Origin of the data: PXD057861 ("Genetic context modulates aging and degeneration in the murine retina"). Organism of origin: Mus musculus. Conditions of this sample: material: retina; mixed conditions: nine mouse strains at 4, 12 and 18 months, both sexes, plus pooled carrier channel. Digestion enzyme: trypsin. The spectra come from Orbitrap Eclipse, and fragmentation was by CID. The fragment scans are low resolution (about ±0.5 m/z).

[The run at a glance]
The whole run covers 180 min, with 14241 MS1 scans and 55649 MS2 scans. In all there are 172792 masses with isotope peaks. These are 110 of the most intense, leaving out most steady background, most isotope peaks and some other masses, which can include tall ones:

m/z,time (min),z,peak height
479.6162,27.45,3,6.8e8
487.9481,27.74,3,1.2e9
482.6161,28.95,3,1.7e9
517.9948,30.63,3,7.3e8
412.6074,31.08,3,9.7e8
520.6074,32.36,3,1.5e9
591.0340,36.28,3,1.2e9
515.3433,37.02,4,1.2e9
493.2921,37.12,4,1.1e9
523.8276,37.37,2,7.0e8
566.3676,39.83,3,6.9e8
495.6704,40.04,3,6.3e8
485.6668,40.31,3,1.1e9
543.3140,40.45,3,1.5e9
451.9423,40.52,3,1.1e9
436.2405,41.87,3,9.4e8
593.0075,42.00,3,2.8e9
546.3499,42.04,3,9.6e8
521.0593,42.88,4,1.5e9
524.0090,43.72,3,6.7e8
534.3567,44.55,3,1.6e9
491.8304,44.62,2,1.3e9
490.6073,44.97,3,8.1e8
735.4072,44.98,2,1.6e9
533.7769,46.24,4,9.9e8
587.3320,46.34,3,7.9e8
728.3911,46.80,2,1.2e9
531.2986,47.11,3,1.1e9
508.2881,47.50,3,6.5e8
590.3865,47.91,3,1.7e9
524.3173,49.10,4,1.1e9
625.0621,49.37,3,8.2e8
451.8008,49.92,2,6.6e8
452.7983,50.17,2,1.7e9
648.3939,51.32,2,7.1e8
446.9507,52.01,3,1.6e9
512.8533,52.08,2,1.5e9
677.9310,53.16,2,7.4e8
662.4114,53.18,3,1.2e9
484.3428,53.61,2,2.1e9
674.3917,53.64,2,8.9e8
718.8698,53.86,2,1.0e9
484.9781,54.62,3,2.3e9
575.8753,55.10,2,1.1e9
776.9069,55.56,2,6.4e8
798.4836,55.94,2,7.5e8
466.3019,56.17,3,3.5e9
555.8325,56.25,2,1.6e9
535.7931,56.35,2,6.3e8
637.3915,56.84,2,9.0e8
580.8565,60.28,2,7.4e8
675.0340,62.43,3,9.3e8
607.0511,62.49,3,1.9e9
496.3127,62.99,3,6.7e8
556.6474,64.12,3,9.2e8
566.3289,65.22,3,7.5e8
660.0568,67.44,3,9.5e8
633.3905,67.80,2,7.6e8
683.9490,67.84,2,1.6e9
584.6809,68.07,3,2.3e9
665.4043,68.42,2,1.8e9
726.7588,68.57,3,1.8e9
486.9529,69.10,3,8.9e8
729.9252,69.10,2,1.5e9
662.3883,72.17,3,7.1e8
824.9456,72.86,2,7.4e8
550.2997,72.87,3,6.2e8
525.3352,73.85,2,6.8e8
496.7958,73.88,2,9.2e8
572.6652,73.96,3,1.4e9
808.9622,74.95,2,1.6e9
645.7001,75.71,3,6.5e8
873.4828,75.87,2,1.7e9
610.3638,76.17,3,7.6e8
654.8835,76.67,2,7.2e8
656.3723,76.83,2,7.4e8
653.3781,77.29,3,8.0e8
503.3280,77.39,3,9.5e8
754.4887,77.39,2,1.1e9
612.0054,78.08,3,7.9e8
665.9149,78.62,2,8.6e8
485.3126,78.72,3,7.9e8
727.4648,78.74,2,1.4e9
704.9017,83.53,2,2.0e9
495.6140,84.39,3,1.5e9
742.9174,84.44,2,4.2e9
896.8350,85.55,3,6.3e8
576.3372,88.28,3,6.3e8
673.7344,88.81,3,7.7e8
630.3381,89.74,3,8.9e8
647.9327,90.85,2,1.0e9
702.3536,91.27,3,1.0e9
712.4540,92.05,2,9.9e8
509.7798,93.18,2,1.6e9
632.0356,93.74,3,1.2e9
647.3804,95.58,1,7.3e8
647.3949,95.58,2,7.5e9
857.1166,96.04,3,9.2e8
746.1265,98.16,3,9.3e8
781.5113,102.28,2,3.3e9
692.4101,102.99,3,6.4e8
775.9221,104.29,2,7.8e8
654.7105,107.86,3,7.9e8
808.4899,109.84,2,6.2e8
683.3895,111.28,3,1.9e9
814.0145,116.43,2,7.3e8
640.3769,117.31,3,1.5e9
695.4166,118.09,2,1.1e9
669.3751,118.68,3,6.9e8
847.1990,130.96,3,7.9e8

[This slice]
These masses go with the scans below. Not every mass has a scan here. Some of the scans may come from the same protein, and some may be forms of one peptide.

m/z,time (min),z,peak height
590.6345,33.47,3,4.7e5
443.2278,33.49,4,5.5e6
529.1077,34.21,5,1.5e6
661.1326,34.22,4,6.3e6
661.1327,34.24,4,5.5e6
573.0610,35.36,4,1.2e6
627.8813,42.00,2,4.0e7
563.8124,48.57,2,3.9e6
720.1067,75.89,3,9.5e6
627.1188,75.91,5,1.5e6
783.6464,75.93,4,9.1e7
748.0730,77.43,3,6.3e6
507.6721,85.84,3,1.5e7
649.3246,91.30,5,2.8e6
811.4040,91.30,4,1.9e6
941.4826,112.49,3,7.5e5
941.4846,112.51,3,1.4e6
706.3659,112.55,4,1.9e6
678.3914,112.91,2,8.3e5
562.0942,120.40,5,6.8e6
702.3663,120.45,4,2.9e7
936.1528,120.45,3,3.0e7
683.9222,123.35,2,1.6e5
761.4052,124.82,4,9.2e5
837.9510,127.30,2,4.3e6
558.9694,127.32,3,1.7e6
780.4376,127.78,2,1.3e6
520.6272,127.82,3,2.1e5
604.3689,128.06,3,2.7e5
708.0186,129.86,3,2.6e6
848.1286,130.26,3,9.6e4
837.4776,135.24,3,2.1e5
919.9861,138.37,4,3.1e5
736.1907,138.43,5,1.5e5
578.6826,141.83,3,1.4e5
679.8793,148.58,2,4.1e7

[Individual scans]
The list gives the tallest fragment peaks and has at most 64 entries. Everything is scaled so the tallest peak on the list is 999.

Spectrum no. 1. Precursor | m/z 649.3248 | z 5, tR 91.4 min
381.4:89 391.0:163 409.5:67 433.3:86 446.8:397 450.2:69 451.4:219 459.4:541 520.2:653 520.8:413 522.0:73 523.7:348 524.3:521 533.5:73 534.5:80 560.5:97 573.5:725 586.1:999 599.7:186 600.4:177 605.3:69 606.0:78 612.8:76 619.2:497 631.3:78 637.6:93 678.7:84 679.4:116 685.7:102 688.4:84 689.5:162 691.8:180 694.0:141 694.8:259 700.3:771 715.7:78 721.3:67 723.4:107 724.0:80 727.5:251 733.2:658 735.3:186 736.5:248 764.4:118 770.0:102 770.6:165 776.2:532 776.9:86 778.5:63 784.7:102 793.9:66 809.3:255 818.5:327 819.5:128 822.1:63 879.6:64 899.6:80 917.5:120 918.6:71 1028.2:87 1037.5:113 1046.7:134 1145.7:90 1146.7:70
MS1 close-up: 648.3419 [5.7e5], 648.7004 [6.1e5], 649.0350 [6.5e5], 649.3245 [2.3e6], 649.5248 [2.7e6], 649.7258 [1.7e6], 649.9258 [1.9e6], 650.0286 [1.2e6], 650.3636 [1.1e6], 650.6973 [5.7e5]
Fragment ions:
| m/z | ion |
|---|---|
| 381.4 | y4++ |
| 433.3 | y1-H2O |
| 446.8 | y5++ |
| 451.4 | y1 |
| 520.2 | y6++ |
| 560.5 | b3 |
| 573.5 | b8++ |
| 586.1 | y7++ |
| 600.4 | y13+++ |
| 605.3 | y3 |
| 619.2 | y14+++ |
| 689.5 | b4 |
| 700.3 | y16+++ |
| 733.2 | y17+++ |
| 736.5 | y10++ |
| 776.2 | y18+++ |
| 793.9 | y11++ |
| 809.3 | y19+++ |
| 818.5 | b5 |
| 819.5 | b5 isotope |
| 917.5 | b6 |
| 918.6 | b6 isotope |
| 1028.2 | b17-H2O++ |
| 1046.7 | b7 |
| 1145.7 | b8 |
| 1146.7 | b8 isotope |
Peptide: [TMTpro]-ALAEEVEVQDGPNDDGEMFMRPGK[TMTpro] [almost certain]
Source protein: Cytochrome c1, heme protein, mitochondrial (Cyc1, Q9D0M3)

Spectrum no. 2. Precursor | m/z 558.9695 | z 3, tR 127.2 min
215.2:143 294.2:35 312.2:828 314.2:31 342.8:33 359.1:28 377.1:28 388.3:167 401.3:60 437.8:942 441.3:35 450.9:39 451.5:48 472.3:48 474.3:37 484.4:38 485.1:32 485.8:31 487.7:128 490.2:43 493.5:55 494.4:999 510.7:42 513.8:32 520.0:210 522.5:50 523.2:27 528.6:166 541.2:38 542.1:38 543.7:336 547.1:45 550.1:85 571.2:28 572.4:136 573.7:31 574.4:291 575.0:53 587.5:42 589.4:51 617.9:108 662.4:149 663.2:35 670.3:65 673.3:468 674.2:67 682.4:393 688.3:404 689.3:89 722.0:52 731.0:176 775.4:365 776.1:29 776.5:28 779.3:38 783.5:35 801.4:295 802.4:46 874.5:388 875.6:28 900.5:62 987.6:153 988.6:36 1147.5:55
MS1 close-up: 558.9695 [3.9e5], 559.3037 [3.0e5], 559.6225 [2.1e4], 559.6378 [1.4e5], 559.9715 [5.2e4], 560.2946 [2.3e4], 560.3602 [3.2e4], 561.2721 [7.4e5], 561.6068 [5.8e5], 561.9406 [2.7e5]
Fragment ions:
| m/z | ion |
|---|---|
| 215.2 | y2 |
| 294.2 | y3-H2O |
| 312.2 | y3 |
| 388.3 | b4++ |
| 437.8 | b5++ |
| 441.3 | y4 |
| 494.4 | b6++ |
| 574.4 | b7++ |
| 617.9 | b8++ |
| 662.4 | b3 |
| 663.2 | b3 isotope |
| 670.3 | y6-H2O |
| 673.3 | b9-H2O++ |
| 682.4 | b9++ |
| 688.3 | y6 |
| 689.3 | y6 isotope |
| 731.0 | b10++ |
| 775.4 | b4 |
| 801.4 | y7 |
| 802.4 | y7 isotope |
| 874.5 | b5 |
| 875.6 | b5 isotope |
| 900.5 | y8 |
| 987.6 | b6 |
| 988.6 | b6 isotope |
| 1147.5 | b7 |
Peptide: [TMTpro]-DLEIVLC[Carbamidomethyl]SEPPV [almost certain]
Source protein: Calretinin (Calb2, Q08331)

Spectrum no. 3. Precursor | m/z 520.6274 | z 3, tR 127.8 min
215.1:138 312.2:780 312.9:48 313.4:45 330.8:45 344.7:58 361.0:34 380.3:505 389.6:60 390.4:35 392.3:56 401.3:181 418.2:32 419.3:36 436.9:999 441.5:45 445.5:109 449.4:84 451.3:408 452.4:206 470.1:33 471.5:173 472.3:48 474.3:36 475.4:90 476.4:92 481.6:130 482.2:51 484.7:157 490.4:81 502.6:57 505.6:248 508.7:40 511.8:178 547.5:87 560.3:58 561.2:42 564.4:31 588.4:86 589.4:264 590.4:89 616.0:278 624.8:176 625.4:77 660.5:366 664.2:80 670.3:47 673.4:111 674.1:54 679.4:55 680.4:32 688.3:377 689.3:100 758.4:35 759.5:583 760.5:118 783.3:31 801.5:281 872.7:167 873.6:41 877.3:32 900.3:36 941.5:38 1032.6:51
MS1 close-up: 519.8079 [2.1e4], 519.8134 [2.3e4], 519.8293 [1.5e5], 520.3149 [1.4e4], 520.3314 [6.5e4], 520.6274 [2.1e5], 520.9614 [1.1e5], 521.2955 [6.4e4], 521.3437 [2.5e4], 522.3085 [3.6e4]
Against scan 2, this peptide measures about 115.03 Da lighter. Recurring here: that scan's y2, y3, y6 and y7. Moved by the same mass, divided by the ion's charge: that scan's b3 to 547.5 (b2 here), b4 to 660.5 (b3 here), b5 to 759.5 (b4 here), b5++ to 380.3 (b4++ here), b6 to 872.7 (b5 here).
Fragment ions:
| m/z | ion |
|---|---|
| 215.1 | y2 |
| 312.2 | y3 |
| 380.3 | b4++ |
| 418.2 | b1 |
| 436.9 | b5++ |
| 547.5 | b2 |
| 560.3 | b7++ |
| 616.0 | b8-H2O++ |
| 624.8 | b8++ |
| 660.5 | b3 |
| 670.3 | y6-H2O |
| 673.4 | b9++ |
| 688.3 | y6 |
| 689.3 | y6 isotope |
| 759.5 | b4 |
| 760.5 | b4 isotope |
| 801.5 | y7 |
| 872.7 | b5 |
| 873.6 | b5 isotope |
| 1032.6 | b6 |
Peptide: [TMTpro]-LEIVLC[Carbamidomethyl]SEPPV [almost certain]
Source protein: Calretinin (Calb2, Q08331)

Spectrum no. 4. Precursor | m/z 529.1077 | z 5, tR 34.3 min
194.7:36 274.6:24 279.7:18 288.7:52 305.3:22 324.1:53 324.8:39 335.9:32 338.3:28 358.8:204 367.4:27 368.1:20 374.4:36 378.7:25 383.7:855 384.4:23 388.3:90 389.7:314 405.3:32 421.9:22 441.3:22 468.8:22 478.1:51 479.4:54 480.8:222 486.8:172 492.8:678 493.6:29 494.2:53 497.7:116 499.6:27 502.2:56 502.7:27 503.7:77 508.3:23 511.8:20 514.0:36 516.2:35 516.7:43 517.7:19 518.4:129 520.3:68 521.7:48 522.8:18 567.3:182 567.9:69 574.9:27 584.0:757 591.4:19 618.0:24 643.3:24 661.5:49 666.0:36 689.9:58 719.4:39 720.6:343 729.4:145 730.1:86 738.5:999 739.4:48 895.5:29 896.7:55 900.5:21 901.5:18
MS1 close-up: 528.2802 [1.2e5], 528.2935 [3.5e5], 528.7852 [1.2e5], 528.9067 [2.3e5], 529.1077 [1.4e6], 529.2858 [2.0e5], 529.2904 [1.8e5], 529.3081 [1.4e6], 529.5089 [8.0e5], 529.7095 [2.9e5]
Fragment ions:
| m/z | ion |
|---|---|
| 479.4 | b2 |
| 486.8 | y12-H2O+++ |
| 492.8 | y12+++ |
| 567.3 | y8++ |
| 584.0 | b6++ |
| 618.0 | y9++ |
| 689.9 | y11++ |
| 729.4 | y12-H2O++ |
| 738.5 | y12++ |
Peptide: [TMTpro]-SSPASK[TMTpro]PGSTPSRPSSAK[TMTpro] [almost certain]
Source protein: Microtubule-associated protein RP/EB family member 2 (Mapre2, Q8R001)

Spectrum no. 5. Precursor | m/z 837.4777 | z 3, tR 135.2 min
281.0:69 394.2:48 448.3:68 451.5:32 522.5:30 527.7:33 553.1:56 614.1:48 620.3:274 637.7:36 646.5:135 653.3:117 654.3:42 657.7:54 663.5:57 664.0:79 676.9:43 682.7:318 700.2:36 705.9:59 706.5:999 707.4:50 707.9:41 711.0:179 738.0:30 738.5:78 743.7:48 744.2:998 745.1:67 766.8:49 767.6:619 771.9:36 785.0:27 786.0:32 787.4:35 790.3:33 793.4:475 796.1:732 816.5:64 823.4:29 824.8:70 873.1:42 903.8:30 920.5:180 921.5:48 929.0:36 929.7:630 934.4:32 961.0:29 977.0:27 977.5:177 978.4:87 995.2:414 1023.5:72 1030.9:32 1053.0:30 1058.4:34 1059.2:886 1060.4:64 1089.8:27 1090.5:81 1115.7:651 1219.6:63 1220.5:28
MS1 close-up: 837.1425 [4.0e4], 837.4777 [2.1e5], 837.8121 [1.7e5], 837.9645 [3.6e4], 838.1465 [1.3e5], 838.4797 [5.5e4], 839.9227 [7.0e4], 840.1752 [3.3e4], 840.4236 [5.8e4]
Fragment ions:
| m/z | ion |
|---|---|
| 394.2 | y3 |
| 646.5 | b7++ |
| 653.3 | y6 |
| 654.3 | y6 isotope |
| 711.0 | b8++ |
| 767.6 | b9++ |
| 796.1 | b10++ |
| 823.4 | y8 |
| 873.1 | b12++ |
| 920.5 | y9 |
| 921.5 | y9 isotope |
| 929.7 | b13++ |
| 977.5 | y10 |
| 978.4 | y10 isotope |
| 995.2 | b14++ |
| 1053.0 | y18++ |
| 1059.2 | b16++ |
| 1090.5 | y11 |
| 1115.7 | b17++ |
| 1219.6 | y12 |
| 1220.5 | y12 isotope |
Peptide: [TMTpro]-TGK[TMTpro]PLSVELGPGIMGAIFD [almost certain]
Source protein: V-type proton ATPase catalytic subunit A (Atp6v1a, P50516)

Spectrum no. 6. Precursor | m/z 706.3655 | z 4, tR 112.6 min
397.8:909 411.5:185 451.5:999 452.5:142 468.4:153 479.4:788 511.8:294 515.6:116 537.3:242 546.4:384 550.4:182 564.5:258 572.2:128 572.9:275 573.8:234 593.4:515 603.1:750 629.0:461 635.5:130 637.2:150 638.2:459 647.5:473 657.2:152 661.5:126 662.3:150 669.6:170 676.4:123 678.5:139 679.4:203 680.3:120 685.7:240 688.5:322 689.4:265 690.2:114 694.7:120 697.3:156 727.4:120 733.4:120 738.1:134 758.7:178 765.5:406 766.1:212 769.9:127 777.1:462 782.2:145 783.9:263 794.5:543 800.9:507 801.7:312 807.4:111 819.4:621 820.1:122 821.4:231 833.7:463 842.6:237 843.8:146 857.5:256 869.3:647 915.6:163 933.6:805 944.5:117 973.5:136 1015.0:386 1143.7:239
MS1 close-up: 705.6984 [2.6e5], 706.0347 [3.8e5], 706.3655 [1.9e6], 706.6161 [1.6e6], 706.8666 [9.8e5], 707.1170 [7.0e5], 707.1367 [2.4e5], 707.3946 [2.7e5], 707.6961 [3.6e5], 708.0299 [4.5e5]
Fragment ions:
| m/z | ion |
|---|---|
| 397.8 | y4++ |
| 451.5 | y1 |
| 452.5 | y1 isotope |
| 479.4 | y5++ |
| 550.4 | y2 |
| 593.4 | y7++ |
| 629.0 | y8++ |
| 637.2 | b3 |
| 647.5 | b10++ |
| 679.4 | y3-H2O |
| 697.3 | y3 |
| 727.4 | b11++ |
| 765.5 | y10++ |
| 783.9 | b12++ |
| 794.5 | y4 |
| 800.9 | y11++ |
| 819.4 | b13++ |
| 821.4 | b5 |
| 857.5 | y12++ |
| 869.3 | b14++ |
| 933.6 | b15++ |
| 944.5 | y14++ |
| 1015.0 | b16++ |
Peptide: [TMTpro]-GC[Carbamidomethyl]DALNSSLAC[Carbamidomethyl]LAVEYPM[Oxidation]VK[TMTpro] [almost certain]
Source protein: Phosducin (Pdc, Q9QW08)

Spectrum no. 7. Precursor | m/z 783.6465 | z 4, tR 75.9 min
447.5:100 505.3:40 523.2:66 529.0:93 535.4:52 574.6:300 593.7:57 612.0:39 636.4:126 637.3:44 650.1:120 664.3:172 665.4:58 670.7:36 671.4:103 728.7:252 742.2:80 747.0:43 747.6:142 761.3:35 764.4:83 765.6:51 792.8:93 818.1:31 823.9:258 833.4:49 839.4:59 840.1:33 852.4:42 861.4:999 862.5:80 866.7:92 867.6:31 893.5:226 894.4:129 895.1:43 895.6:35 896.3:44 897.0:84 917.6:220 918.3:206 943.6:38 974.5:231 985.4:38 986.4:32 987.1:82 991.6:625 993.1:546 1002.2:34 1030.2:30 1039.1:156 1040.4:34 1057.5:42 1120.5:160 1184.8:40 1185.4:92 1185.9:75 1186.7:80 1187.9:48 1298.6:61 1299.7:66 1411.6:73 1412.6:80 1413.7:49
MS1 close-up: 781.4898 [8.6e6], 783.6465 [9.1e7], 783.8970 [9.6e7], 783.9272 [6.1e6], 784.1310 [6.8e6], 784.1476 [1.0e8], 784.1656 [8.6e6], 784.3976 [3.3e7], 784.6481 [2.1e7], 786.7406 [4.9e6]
Fragment ions:
| m/z | ion |
|---|---|
| 505.3 | b2-H2O |
| 523.2 | b2 |
| 529.0 | b6++ or y10+++ |
| 535.4 | y4 |
| 574.6 | y11+++ |
| 636.4 | b3 |
| 637.3 | b3 isotope |
| 650.1 | b8++ or y13+++ |
| 664.3 | y5 |
| 665.4 | y5 isotope |
| 728.7 | y9++ |
| 761.3 | y6-H2O |
| 764.4 | b4 |
| 765.6 | b4 isotope |
| 792.8 | y10++ |
| 861.4 | y11++ |
| 866.7 | b16+++ |
| 893.5 | b5 |
| 894.4 | b5 isotope |
| 917.6 | y12++ |
| 974.5 | y13++ |
| 1120.5 | y15++ |
| 1184.8 | y16++ |
| 1298.6 | b8 |
| 1411.6 | b9 |
| 1412.6 | b9 isotope |
Peptide: [TMTpro]-MSIQEYELIHQDK[TMTpro]EDESC[Carbamidomethyl]LR [almost certain]
Source protein: Phosducin (Pdc, Q9QW08)

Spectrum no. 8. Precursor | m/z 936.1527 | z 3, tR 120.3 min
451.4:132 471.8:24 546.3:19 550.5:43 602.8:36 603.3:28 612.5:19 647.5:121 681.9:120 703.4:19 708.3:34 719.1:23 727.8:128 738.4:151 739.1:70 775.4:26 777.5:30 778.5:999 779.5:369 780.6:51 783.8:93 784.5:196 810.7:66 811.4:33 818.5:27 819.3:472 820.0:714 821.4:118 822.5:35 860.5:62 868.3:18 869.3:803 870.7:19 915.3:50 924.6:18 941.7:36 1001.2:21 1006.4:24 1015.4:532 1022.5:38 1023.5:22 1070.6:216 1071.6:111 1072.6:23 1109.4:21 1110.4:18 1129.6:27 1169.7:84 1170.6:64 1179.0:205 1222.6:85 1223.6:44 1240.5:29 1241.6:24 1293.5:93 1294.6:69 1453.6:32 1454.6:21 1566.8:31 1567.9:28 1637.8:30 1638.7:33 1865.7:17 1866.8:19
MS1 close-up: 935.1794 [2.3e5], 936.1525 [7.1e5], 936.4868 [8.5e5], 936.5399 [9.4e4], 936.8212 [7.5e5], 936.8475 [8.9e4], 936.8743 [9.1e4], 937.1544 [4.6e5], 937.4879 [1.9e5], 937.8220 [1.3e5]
Against scan 6, the neutral mass is about 16.00 Da lighter. Recurring here: that scan's b10++, b11++, b12++, b13++, b14++, b16++, y1 and y2. Shifted by that mass: that scan's y4 to 778.5.
Fragment ions:
| m/z | ion |
|---|---|
| 451.4 | y1 |
| 550.5 | y2 |
| 647.5 | b10++ |
| 708.3 | b4 |
| 727.8 | b11++ |
| 778.5 | y4 |
| 779.5 | y4 isotope |
| 783.8 | b12++ |
| 819.3 | b13++ |
| 821.4 | b5 |
| 822.5 | b5 isotope |
| 869.3 | b14++ |
| 941.7 | y5 |
| 1015.4 | b16++ |
| 1022.5 | b7 |
| 1023.5 | b7 isotope |
| 1070.6 | y6 |
| 1071.6 | y6 isotope |
| 1109.4 | b8 |
| 1110.4 | b8 isotope |
| 1169.7 | y7 |
| 1170.6 | y7 isotope |
| 1179.0 | b19++ |
| 1222.6 | b9 |
| 1223.6 | b9 isotope |
| 1293.5 | b10 |
| 1294.6 | b10 isotope |
| 1453.6 | b11 |
| 1454.6 | b11 isotope |
| 1566.8 | b12 |
| 1637.8 | b13 |
| 1638.7 | b13 isotope |
Peptide: [TMTpro]-GC[Carbamidomethyl]DALNSSLAC[Carbamidomethyl]LAVEYPMVK[TMTpro] [almost certain]
Source protein: Phosducin (Pdc, Q9QW08)

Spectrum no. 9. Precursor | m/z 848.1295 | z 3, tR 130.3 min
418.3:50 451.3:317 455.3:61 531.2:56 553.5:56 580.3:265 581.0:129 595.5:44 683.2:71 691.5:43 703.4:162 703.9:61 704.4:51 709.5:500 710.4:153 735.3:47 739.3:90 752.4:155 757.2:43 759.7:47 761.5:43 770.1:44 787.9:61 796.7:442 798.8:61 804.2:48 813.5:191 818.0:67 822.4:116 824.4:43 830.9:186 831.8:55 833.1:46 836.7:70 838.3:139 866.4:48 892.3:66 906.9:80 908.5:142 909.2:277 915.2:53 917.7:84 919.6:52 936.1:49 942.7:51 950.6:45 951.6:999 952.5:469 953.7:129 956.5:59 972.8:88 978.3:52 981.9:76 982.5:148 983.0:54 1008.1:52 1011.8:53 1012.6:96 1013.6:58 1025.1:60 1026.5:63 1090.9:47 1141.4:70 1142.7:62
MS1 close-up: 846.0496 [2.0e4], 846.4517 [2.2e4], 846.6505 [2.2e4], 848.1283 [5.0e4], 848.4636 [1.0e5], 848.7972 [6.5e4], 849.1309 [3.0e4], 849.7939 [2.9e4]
Fragment ions:
| m/z | ion |
|---|---|
| 418.3 | b1 |
| 451.3 | y1 |
| 580.3 | y2 |
| 703.4 | b9++ |
| 709.5 | y3 |
| 710.4 | y3 isotope |
| 796.7 | y11++ |
| 822.4 | y4 |
| 838.3 | b4 |
| 908.5 | b13-H2O++ |
| 917.7 | b13++ or y13-H2O++ |
| 951.6 | b5 |
| 952.5 | b5 isotope |
| 982.5 | b14++ |
Peptide: [TMTpro]-LLC[Carbamidomethyl]FLPNNELDSLEEK[TMTpro] [almost certain]
Source protein: E3 ubiquitin-protein ligase listerin (Ltn1, Q6A009)

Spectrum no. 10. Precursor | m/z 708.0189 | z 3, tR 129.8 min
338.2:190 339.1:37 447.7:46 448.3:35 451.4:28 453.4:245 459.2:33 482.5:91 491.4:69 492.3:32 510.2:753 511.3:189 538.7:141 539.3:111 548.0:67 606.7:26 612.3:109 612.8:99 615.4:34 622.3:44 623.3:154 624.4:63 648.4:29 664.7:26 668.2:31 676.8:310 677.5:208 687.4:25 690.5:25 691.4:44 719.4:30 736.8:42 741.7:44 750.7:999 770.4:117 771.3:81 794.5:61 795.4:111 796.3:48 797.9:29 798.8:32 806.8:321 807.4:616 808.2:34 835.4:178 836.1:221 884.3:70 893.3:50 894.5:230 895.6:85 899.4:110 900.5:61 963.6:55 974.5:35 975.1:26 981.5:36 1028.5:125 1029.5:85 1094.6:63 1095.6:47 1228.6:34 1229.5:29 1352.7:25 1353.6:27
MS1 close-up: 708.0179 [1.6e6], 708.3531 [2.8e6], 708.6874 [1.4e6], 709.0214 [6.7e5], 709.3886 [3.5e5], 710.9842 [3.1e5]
Fragment ions:
| m/z | ion |
|---|---|
| 338.2 | y2 |
| 448.3 | a2 |
| 510.2 | y4 |
| 511.3 | y4 isotope |
| 538.7 | b8-H2O++ |
| 548.0 | b8++ |
| 612.3 | b9++ |
| 623.3 | y5 |
| 624.4 | y5 isotope |
| 648.4 | b4 |
| 676.8 | b10++ |
| 750.7 | b11++ |
| 770.4 | y6 |
| 795.4 | b5 |
| 796.3 | b5 isotope |
| 797.9 | b12-H2O++ |
| 806.8 | b12++ |
| 835.4 | b13++ |
| 894.5 | b6 |
| 895.6 | b6 isotope |
| 899.4 | y7 |
| 900.5 | y7 isotope |
| 963.6 | b7-H2O |
| 974.5 | b15++ |
| 981.5 | b7 |
| 1028.5 | y8 |
| 1029.5 | y8 isotope |
| 1094.6 | b8 |
| 1095.6 | b8 isotope |
| 1228.6 | y10 |
| 1229.5 | y10 isotope |
| 1352.7 | b10 |
Peptide: [TMTpro]-NGDGFVSLEEFLGDYR [almost certain]
Source protein: Reticulocalbin-2 (Rcn2, Q8BP92)

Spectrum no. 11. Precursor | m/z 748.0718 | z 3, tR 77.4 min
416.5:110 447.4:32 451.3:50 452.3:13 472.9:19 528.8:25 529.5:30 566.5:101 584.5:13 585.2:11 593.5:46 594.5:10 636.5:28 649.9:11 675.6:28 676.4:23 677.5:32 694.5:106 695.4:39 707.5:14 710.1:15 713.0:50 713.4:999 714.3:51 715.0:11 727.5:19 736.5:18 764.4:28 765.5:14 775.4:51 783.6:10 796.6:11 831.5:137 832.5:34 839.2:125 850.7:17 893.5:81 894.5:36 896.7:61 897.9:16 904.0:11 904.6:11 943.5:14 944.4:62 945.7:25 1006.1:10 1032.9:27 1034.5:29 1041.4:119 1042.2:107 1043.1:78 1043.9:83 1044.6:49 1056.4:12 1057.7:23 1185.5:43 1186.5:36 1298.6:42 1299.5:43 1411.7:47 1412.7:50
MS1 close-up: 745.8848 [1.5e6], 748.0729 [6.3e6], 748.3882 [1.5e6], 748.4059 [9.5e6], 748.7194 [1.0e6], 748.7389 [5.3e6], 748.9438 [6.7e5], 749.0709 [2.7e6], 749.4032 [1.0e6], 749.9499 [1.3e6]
Against scan 7, this peptide measures about 889.36 Da lighter. Shared peaks include that scan's b4, b5, b8 and b9. Shifted by that mass, divided by the ion's charge: scan 7's y11++ to 416.5 (y4++ here), y13++ to 529.5 (y6++ here), y15++ to 675.6 (y8++ here).
Fragment ions:
| m/z | ion |
|---|---|
| 416.5 | y4++ |
| 451.3 | y1 |
| 452.3 | y1 isotope |
| 528.8 | b6++ |
| 529.5 | y6++ |
| 566.5 | y2 |
| 593.5 | b7++ |
| 675.6 | y8++ |
| 677.5 | y3-NH3 |
| 694.5 | y3 |
| 695.4 | y3 isotope |
| 764.4 | b4 |
| 765.5 | b4 isotope |
| 831.5 | y4 |
| 832.5 | y4 isotope |
| 839.2 | b11++ |
| 893.5 | b5 |
| 894.5 | b5 isotope |
| 896.7 | b12++ |
| 944.4 | y5 |
| 1057.7 | y6 |
| 1185.5 | b7 |
| 1186.5 | b7 isotope |
| 1298.6 | b8 |
| 1299.5 | b8 isotope |
| 1411.7 | b9 |
| 1412.7 | b9 isotope |
Peptide: [TMTpro]-MSIQEYELIHQDK[TMTpro] [almost certain]
Source protein: Phosducin (Pdc, Q9QW08)

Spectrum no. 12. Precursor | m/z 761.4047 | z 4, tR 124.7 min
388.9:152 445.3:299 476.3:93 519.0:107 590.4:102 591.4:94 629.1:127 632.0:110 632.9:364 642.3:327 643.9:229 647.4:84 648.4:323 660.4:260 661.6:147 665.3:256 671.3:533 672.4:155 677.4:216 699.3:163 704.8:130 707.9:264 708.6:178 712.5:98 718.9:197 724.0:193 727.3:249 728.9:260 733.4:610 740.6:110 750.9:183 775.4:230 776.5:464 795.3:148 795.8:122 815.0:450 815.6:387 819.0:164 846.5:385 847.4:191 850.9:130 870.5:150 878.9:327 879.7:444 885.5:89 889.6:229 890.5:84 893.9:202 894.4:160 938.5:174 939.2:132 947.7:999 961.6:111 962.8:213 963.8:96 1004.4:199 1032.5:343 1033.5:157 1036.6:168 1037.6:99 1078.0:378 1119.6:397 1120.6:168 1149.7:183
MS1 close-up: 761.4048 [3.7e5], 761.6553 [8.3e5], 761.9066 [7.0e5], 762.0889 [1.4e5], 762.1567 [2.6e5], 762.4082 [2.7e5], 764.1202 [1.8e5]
Fragment ions:
| m/z | ion |
|---|---|
| 476.3 | y4 |
| 642.3 | b16+++ |
| 643.9 | b9++ |
| 660.4 | y6 |
| 671.3 | b17+++ |
| 677.4 | b4 |
| 707.9 | y13++ |
| 728.9 | b11++ |
| 733.4 | b18+++ |
| 775.4 | y7 |
| 776.5 | b5 |
| 815.0 | b13++ |
| 846.5 | y8 |
| 847.4 | y8 isotope |
| 850.9 | y16++ |
| 878.9 | y17++ |
| 889.6 | b6 |
| 890.5 | b6 isotope |
| 893.9 | b15++ |
| 947.7 | y18++ |
| 962.8 | b16++ |
| 1004.4 | y19++ |
| 1032.5 | y9 |
| 1033.5 | y9 isotope |
| 1036.6 | b7 |
| 1037.6 | b7 isotope |
| 1078.0 | y20++ |
| 1119.6 | y10 |
| 1120.6 | y10 isotope |
| 1149.7 | b8 |
Peptide: [TMTpro]-ETAAVIFLHGLGDTGHSWADALSTIR [almost certain]
Source protein: Acyl-protein thioesterase 2 (Lypla2, Q9WTL7)

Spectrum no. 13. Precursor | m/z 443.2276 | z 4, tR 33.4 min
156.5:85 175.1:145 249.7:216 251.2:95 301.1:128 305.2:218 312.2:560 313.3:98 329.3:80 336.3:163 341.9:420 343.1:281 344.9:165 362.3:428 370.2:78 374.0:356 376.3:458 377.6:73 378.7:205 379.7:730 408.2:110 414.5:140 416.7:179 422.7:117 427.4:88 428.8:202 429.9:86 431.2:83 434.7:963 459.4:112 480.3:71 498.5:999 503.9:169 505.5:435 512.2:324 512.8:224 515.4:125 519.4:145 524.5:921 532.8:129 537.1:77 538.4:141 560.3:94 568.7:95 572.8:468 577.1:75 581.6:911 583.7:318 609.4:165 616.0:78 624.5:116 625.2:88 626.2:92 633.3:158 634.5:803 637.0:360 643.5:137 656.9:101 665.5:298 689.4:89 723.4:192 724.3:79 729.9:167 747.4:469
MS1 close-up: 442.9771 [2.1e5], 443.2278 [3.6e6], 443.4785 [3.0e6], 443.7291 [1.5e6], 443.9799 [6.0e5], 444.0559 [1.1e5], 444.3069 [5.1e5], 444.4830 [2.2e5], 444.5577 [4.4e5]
Fragment ions:
| m/z | ion |
|---|---|
| 175.1 | y1 |
| 312.2 | y2 |
| 341.9 | y8+++ |
| 362.3 | y6++ |
| 376.3 | b1 |
| 379.7 | y9+++ |
| 480.3 | y4-H2O |
| 498.5 | y4 |
| 512.2 | y8++ |
| 524.5 | b6++ |
| 568.7 | y9++ |
| 572.8 | b7++ |
| 626.2 | y5 |
| 633.3 | y10++ |
| 634.5 | b3 |
| 637.0 | b8++ |
| 665.5 | b9++ |
| 723.4 | y6 |
| 724.3 | y6 isotope |
| 729.9 | b10++ |
| 747.4 | b4 |
Peptide: [TMTpro]-AEELHYPQGEHR [almost certain]
Source protein: Reticulocalbin-2 (Rcn2, Q8BP92)

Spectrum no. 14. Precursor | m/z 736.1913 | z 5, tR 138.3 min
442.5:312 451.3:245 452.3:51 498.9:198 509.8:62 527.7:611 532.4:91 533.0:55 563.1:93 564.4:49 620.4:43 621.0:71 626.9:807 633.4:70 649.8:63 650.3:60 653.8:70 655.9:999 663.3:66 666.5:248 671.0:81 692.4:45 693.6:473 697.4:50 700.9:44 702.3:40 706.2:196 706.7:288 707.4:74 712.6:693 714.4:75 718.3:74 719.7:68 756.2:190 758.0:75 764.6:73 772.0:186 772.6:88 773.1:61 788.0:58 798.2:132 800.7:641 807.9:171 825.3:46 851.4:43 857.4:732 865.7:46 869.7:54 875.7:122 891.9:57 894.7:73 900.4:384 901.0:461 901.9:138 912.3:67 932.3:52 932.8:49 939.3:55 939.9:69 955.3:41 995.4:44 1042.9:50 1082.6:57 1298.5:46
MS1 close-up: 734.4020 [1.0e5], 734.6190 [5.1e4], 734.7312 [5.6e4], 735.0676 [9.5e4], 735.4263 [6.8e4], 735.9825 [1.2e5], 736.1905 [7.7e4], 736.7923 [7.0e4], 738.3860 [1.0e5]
Fragment ions:
| m/z | ion |
|---|---|
| 442.5 | y2++ |
| 451.3 | y1 |
| 452.3 | y1 isotope |
| 498.9 | y3++ |
| 527.7 | y4++ |
| 563.1 | y5++ |
| 626.9 | y12+++ |
| 655.9 | y13+++ |
| 666.5 | b3 |
| 693.6 | y14+++ |
| 712.6 | y15+++ |
| 756.2 | y16+++ |
| 772.0 | b10++ |
| 798.2 | y9++ |
| 857.4 | b12++ |
| 865.7 | y2-H2O |
| 900.4 | b13++ |
| 1298.5 | b8 |
Peptide: [TMTpro]-MVMPSWFDLMGLSPDAPEDEAGIK[TMTpro]K[TMTpro] [almost certain]
Source protein: Acyl-protein thioesterase 2 (Lypla2, Q9WTL7)

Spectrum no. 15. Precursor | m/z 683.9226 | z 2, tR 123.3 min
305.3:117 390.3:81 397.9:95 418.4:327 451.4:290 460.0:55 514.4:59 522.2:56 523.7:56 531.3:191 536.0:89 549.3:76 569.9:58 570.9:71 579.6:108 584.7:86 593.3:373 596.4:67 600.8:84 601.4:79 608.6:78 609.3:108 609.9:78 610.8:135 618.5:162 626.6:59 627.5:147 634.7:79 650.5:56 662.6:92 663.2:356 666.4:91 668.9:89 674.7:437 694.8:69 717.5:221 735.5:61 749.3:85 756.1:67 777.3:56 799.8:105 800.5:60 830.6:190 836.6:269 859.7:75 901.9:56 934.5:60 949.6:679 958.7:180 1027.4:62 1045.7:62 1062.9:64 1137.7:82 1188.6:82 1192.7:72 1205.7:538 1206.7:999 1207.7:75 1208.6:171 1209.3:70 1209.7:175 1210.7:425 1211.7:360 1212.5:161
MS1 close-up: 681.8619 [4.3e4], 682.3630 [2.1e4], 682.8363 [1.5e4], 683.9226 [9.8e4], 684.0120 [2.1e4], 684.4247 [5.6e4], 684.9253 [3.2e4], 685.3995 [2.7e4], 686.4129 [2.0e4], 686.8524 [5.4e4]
Fragment ions:
| m/z | ion |
|---|---|
| 305.3 | y2-NH3 |
| 390.3 | a1 |
| 418.4 | b1 |
| 531.3 | b2 |
| 618.5 | b3 |
| 650.5 | y5 |
| 674.7 | p-H2O++ |
| 717.5 | b4 |
| 749.3 | y6 |
| 830.6 | b5 |
| 836.6 | y7 |
| 949.6 | y8 |
| 958.7 | b6 |
| 1045.7 | b7 |
| 1192.7 | b8 |
Peptide: [TMTpro]-ILSVLQSFR [almost certain]
Source protein: Kelch repeat and BTB domain-containing protein 3 (Kbtbd3, Q8BHI4)

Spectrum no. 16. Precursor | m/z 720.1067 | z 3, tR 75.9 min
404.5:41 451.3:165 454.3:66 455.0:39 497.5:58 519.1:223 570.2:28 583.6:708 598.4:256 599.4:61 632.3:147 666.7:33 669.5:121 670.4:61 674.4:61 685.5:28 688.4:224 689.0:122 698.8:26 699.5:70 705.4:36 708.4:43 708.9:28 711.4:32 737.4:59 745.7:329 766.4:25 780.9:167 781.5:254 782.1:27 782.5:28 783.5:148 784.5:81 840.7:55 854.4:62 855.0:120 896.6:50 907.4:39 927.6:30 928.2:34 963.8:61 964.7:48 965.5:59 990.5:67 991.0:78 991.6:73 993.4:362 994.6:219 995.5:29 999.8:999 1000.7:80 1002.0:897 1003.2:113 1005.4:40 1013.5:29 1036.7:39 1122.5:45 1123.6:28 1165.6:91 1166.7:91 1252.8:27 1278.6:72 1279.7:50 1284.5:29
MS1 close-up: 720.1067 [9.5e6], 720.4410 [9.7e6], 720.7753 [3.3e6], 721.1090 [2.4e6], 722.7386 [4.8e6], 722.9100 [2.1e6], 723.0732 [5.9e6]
Fragment ions:
| m/z | ion |
|---|---|
| 451.3 | y1 |
| 454.3 | b3++ |
| 497.5 | y6++ |
| 519.1 | b4++ |
| 583.6 | b5++ |
| 598.4 | y2 |
| 599.4 | y2 isotope |
| 632.3 | b6++ |
| 669.5 | y3 |
| 670.4 | y3 isotope |
| 688.4 | b7++ |
| 711.4 | y10++ |
| 745.7 | b8++ |
| 766.4 | y4-NH3 |
| 780.9 | b9++ |
| 783.5 | y4 |
| 784.5 | y4 isotope |
| 896.6 | y5 |
| 1036.7 | b4 |
| 1165.6 | b5 |
Peptide: [TMTpro]-K[TMTpro]AVEEPLNAFK[TMTpro] [almost certain]
Source protein: Leukocyte surface antigen CD47 (Cd47, A0A2R8W6P0)

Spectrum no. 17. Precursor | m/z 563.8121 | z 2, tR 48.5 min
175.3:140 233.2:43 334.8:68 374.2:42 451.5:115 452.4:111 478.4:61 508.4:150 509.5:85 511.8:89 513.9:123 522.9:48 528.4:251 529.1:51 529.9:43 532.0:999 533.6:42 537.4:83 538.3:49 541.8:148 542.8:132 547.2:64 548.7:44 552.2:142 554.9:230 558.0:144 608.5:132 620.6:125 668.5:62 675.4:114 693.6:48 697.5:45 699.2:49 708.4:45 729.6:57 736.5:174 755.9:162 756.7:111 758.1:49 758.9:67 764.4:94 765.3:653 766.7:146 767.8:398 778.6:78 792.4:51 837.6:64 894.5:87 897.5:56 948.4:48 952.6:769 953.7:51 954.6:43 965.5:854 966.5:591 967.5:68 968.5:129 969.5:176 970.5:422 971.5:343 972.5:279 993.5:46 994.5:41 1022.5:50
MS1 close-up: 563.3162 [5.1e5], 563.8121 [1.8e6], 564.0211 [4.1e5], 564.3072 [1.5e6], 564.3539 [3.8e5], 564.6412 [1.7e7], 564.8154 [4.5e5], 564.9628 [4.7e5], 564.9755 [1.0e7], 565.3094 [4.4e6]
Fragment ions:
| m/z | ion |
|---|---|
| 175.3 | y1 |
| 374.2 | y3-NH3 |
| 554.9 | p-H2O++ |
| 608.5 | b3 |
| 675.4 | y6 |
| 736.5 | b4 |
| 837.6 | b5 |
| 952.6 | b6 |
| 953.7 | b6 isotope |
Peptide: [TMTpro]-FGVQTDR [about even] / [TMTpro]-FGVQSER [less likely]
More than one peptide fits the precursor and some of the fragments.
Source protein: Src substrate cortactin (Cttn, Q60598), if the peptide is right

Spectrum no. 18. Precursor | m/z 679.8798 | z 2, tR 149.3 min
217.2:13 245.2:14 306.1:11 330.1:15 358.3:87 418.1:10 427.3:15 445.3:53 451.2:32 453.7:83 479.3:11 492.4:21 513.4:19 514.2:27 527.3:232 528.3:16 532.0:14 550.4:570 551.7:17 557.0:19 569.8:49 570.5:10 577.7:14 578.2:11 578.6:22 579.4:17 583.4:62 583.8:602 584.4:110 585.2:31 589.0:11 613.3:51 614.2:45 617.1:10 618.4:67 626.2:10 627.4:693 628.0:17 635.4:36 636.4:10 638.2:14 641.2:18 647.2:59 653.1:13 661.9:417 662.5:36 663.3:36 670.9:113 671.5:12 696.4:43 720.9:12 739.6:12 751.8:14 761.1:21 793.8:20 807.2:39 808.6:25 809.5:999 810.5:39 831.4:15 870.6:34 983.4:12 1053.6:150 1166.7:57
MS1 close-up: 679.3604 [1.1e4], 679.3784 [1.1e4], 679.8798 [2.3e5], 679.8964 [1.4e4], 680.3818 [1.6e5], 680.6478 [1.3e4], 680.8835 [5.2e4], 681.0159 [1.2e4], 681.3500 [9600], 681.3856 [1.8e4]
Fragment ions:
| m/z | ion |
|---|---|
| 358.3 | y3-H2O |
| 618.4 | b3-H2O |
| 670.9 | p-H2O++ |
Peptide: [TMTpro]-LAFAYLEDL [less likely]
Source protein: Vesicle-trafficking protein SEC22b (Sec22b, O08547), if the peptide is right

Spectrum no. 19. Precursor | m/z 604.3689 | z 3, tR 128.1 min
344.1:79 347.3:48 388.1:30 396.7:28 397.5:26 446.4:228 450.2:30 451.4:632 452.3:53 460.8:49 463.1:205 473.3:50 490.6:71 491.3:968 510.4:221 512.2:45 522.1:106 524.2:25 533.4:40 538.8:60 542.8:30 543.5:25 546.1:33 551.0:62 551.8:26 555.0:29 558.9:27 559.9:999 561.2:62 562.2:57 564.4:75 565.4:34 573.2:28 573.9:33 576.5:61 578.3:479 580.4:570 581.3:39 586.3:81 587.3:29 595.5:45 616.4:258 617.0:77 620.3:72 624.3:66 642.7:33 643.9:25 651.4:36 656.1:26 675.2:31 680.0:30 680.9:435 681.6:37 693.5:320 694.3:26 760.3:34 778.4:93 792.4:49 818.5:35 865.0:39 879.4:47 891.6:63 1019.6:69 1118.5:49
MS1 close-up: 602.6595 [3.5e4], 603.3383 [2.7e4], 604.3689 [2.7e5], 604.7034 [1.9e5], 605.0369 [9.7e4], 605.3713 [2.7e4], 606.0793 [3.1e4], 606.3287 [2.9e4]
Fragment ions:
| m/z | ion |
|---|---|
| 446.4 | b5++ |
| 451.4 | y1 |
| 452.3 | y1 isotope |
| 460.8 | y5++ |
| 491.3 | b1 |
| 510.4 | b6++ |
| 559.9 | b7++ |
| 573.9 | y7++ |
| 578.3 | b2 |
| 580.4 | y2 |
| 581.3 | y2 isotope |
| 616.4 | b8++ |
| 680.9 | b9++ |
| 693.5 | y3 |
| 694.3 | y3 isotope |
| 778.4 | b4 |
| 891.6 | b5 |
| 1019.6 | b6 |
Peptide: [TMTpro]-WSSLLQVIEK[TMTpro] [almost certain]
Source protein: E3 ubiquitin-protein ligase listerin (Ltn1, Q6A009)

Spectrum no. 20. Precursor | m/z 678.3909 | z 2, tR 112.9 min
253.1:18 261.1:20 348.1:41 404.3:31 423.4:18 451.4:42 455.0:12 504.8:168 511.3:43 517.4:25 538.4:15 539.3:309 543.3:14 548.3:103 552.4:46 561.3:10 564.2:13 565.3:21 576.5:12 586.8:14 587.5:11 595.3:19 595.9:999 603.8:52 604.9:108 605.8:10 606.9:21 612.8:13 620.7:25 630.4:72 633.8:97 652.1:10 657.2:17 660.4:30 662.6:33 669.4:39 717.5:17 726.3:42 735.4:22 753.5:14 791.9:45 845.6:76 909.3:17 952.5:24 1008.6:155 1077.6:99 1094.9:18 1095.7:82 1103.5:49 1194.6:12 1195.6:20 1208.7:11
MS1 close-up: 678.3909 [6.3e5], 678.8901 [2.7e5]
Fragment ions:
| m/z | ion |
|---|---|
| 348.1 | y3 |
| 404.3 | b1 |
| 511.3 | y4 |
| 517.4 | b2 |
| 630.4 | b3 |
| 669.4 | p-H2O++ |
| 717.5 | b4 |
| 726.3 | y6 |
| 845.6 | b5 |
| 952.5 | y8 |
| 1008.6 | b6 |
| 1077.6 | b7-H2O |
| 1095.7 | b7 |
Peptide: [TMTpro]-VLLSQYSLE [almost certain]
Source protein: LHFPL tetraspan subfamily member 3 protein (Lhfpl3, Q9CTN8)

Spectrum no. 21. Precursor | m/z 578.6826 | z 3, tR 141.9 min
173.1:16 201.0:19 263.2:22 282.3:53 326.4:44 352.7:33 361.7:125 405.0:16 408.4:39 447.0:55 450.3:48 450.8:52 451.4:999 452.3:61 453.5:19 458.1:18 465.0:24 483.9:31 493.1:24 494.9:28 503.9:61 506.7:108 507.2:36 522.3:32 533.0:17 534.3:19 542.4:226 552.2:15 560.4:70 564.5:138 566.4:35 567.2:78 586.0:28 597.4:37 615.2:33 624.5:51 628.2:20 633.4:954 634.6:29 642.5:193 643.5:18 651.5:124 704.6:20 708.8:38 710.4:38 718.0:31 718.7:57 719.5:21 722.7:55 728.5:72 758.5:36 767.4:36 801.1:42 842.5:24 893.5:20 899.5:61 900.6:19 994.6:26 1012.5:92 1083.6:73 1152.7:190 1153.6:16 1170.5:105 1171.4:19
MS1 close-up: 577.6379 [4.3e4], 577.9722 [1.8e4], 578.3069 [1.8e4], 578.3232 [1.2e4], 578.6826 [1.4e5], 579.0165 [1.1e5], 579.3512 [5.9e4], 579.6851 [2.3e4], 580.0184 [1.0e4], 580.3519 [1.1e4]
Fragment ions:
| m/z | ion |
|---|---|
| 326.4 | y3++ |
| 361.7 | y4++ |
| 450.3 | b9++ |
| 451.4 | y1 |
| 452.3 | y1 isotope |
| 503.9 | y7++ |
| 506.7 | b10++ |
| 542.4 | b11++ |
| 560.4 | y8++ |
| 564.5 | y2 |
| 586.0 | b12++ |
| 597.4 | b6-H2O |
| 615.2 | b6 |
| 633.4 | b13-H2O++ or y3-H2O |
| 642.5 | b13++ |
| 651.5 | y3 |
| 704.6 | y4-H2O |
| 718.0 | y11++ |
| 722.7 | y4 |
| 728.5 | b7 |
| 767.4 | y12++ |
| 842.5 | b8 |
| 899.5 | b9 |
| 900.6 | b9 isotope |
| 994.6 | b10-H2O |
| 1012.5 | b10 |
| 1083.6 | b11 |
| 1152.7 | b12-H2O |
| 1153.6 | b12-H2O isotope |
| 1170.5 | b12 |
| 1171.4 | b12 isotope |
Peptide: ISVSDLINGIASLK[TMTpro] [almost certain]
Source protein: Leukocyte surface antigen CD47 (Cd47, A0A2R8W6P0)

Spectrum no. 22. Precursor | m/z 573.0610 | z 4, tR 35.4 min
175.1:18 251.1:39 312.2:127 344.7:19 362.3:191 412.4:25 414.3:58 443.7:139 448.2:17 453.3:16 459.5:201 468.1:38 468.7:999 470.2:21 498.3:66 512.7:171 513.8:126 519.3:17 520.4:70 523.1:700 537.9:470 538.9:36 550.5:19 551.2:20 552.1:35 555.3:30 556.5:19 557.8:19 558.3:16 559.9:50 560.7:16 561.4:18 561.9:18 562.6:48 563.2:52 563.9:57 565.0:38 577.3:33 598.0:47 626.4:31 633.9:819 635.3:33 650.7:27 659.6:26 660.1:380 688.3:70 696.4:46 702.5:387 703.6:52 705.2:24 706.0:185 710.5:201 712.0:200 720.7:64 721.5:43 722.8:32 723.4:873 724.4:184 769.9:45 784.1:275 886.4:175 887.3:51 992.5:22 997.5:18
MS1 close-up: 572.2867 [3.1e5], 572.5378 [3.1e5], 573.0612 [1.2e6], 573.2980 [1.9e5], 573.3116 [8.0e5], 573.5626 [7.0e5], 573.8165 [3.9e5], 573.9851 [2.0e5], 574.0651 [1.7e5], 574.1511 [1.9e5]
Compared with scan 13, the neutral mass is about 519.33 Da heavier. Shared peaks include scan 13's y2, y4, y5, y6 and y6++. Shifted by that mass, divided by the ion's charge: scan 13's b6++ to 784.1 (b8++ here).
Fragment ions:
| m/z | ion |
|---|---|
| 312.2 | y2 |
| 362.3 | y6++ |
| 443.7 | y7++ |
| 468.7 | b7+++ |
| 498.3 | y4 |
| 512.7 | y8++ or b4++ |
| 523.1 | b8+++ |
| 626.4 | y5 |
| 660.1 | b12+++ |
| 702.5 | b7++ |
| 706.0 | b13+++ |
| 723.4 | y6 |
| 724.4 | y6 isotope |
| 784.1 | b8++ |
| 886.4 | y7 |
| 887.3 | y7 isotope |
Peptide: [TMTpro]-SK[TMTpro]AEELHYPQGEHR [almost certain]
Source protein: Reticulocalbin-2 (Rcn2, Q8BP92)

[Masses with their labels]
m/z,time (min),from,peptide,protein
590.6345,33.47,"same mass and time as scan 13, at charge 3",[TMTpro]-AEELHYPQGEHR,Rcn2
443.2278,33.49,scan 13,[TMTpro]-AEELHYPQGEHR,Rcn2
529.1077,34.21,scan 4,[TMTpro]-SSPASK[TMTpro]PGSTPSRPSSAK[TMTpro],Mapre2
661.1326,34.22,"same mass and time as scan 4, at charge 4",[TMTpro]-SSPASK[TMTpro]PGSTPSRPSSAK[TMTpro],Mapre2
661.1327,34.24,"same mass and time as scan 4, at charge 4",[TMTpro]-SSPASK[TMTpro]PGSTPSRPSSAK[TMTpro],Mapre2
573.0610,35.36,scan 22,[TMTpro]-SK[TMTpro]AEELHYPQGEHR,Rcn2
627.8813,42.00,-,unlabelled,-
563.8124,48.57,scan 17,[TMTpro]-FGVQTDR (uncertain),"Cttn, if the peptide is right"
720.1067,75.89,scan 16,[TMTpro]-K[TMTpro]AVEEPLNAFK[TMTpro],Cd47
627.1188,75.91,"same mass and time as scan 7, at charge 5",[TMTpro]-MSIQEYELIHQDK[TMTpro]EDESC[Carbamidomethyl]LR,Pdc
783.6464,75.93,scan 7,[TMTpro]-MSIQEYELIHQDK[TMTpro]EDESC[Carbamidomethyl]LR,Pdc
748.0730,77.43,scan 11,[TMTpro]-MSIQEYELIHQDK[TMTpro],Pdc
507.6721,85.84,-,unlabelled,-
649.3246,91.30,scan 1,[TMTpro]-ALAEEVEVQDGPNDDGEMFMRPGK[TMTpro],Cyc1
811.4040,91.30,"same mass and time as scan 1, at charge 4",[TMTpro]-ALAEEVEVQDGPNDDGEMFMRPGK[TMTpro],Cyc1
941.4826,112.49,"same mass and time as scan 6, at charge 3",[TMTpro]-GC[Carbamidomethyl]DALNSSLAC[Carbamidomethyl]LAVEYPM[Oxidation]VK[TMTpro],Pdc
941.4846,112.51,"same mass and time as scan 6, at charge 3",[TMTpro]-GC[Carbamidomethyl]DALNSSLAC[Carbamidomethyl]LAVEYPM[Oxidation]VK[TMTpro],Pdc
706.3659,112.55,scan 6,[TMTpro]-GC[Carbamidomethyl]DALNSSLAC[Carbamidomethyl]LAVEYPM[Oxidation]VK[TMTpro],Pdc
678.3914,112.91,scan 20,[TMTpro]-VLLSQYSLE,Lhfpl3
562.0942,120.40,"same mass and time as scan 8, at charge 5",[TMTpro]-GC[Carbamidomethyl]DALNSSLAC[Carbamidomethyl]LAVEYPMVK[TMTpro],Pdc
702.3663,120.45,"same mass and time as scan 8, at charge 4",[TMTpro]-GC[Carbamidomethyl]DALNSSLAC[Carbamidomethyl]LAVEYPMVK[TMTpro],Pdc
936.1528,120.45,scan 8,[TMTpro]-GC[Carbamidomethyl]DALNSSLAC[Carbamidomethyl]LAVEYPMVK[TMTpro],Pdc
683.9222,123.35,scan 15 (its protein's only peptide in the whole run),[TMTpro]-ILSVLQSFR,Kbtbd3 (rests on one peptide)
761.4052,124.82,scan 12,[TMTpro]-ETAAVIFLHGLGDTGHSWADALSTIR,Lypla2
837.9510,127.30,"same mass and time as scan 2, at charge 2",[TMTpro]-DLEIVLC[Carbamidomethyl]SEPPV,Calb2
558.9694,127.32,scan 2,[TMTpro]-DLEIVLC[Carbamidomethyl]SEPPV,Calb2
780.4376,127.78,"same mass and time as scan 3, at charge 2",[TMTpro]-LEIVLC[Carbamidomethyl]SEPPV,Calb2
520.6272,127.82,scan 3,[TMTpro]-LEIVLC[Carbamidomethyl]SEPPV,Calb2
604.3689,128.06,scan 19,[TMTpro]-WSSLLQVIEK[TMTpro],Ltn1
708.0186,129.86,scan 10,[TMTpro]-NGDGFVSLEEFLGDYR,Rcn2
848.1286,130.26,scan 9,[TMTpro]-LLC[Carbamidomethyl]FLPNNELDSLEEK[TMTpro],Ltn1
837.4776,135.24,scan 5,[TMTpro]-TGK[TMTpro]PLSVELGPGIMGAIFD,Atp6v1a
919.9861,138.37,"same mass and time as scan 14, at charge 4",[TMTpro]-MVMPSWFDLMGLSPDAPEDEAGIK[TMTpro]K[TMTpro],Lypla2
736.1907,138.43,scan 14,[TMTpro]-MVMPSWFDLMGLSPDAPEDEAGIK[TMTpro]K[TMTpro],Lypla2
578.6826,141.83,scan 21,ISVSDLINGIASLK[TMTpro],Cd47
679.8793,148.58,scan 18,[TMTpro]-LAFAYLEDL (only a guess),"Sec22b, if the peptide is right"

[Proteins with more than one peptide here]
- Scans 2 and 3: 2 peptides of Calretinin (Calb2, Q08331). These scans cover residues 260-271 of its 271 residues.
- Scans 6, 7, 8 and 11: 3 peptides of Phosducin (Pdc, Q9QW08). These scans cover residues 70-89 and 145-164 of its 244 residues.
- Scans 9 and 19: 2 peptides of E3 ubiquitin-protein ligase listerin (Ltn1, Q6A009). These scans cover residues 235-250 and 712-721 of its 1767 residues.
- Scans 10, 13 and 22: 3 peptides of Reticulocalbin-2 (Rcn2, Q8BP92). These scans cover residues 26-39 and 204-219 of its 320 residues.
- Scans 12 and 14: 2 peptides of Acyl-protein thioesterase 2 (Lypla2, Q9WTL7). These scans cover residues 23-48 and 70-94 of its 231 residues.
- Scans 16 and 21: 2 peptides of Leukocyte surface antigen CD47 (Cd47, A0A2R8W6P0). These scans cover residues 86-99 and 323-333 of its 342 residues.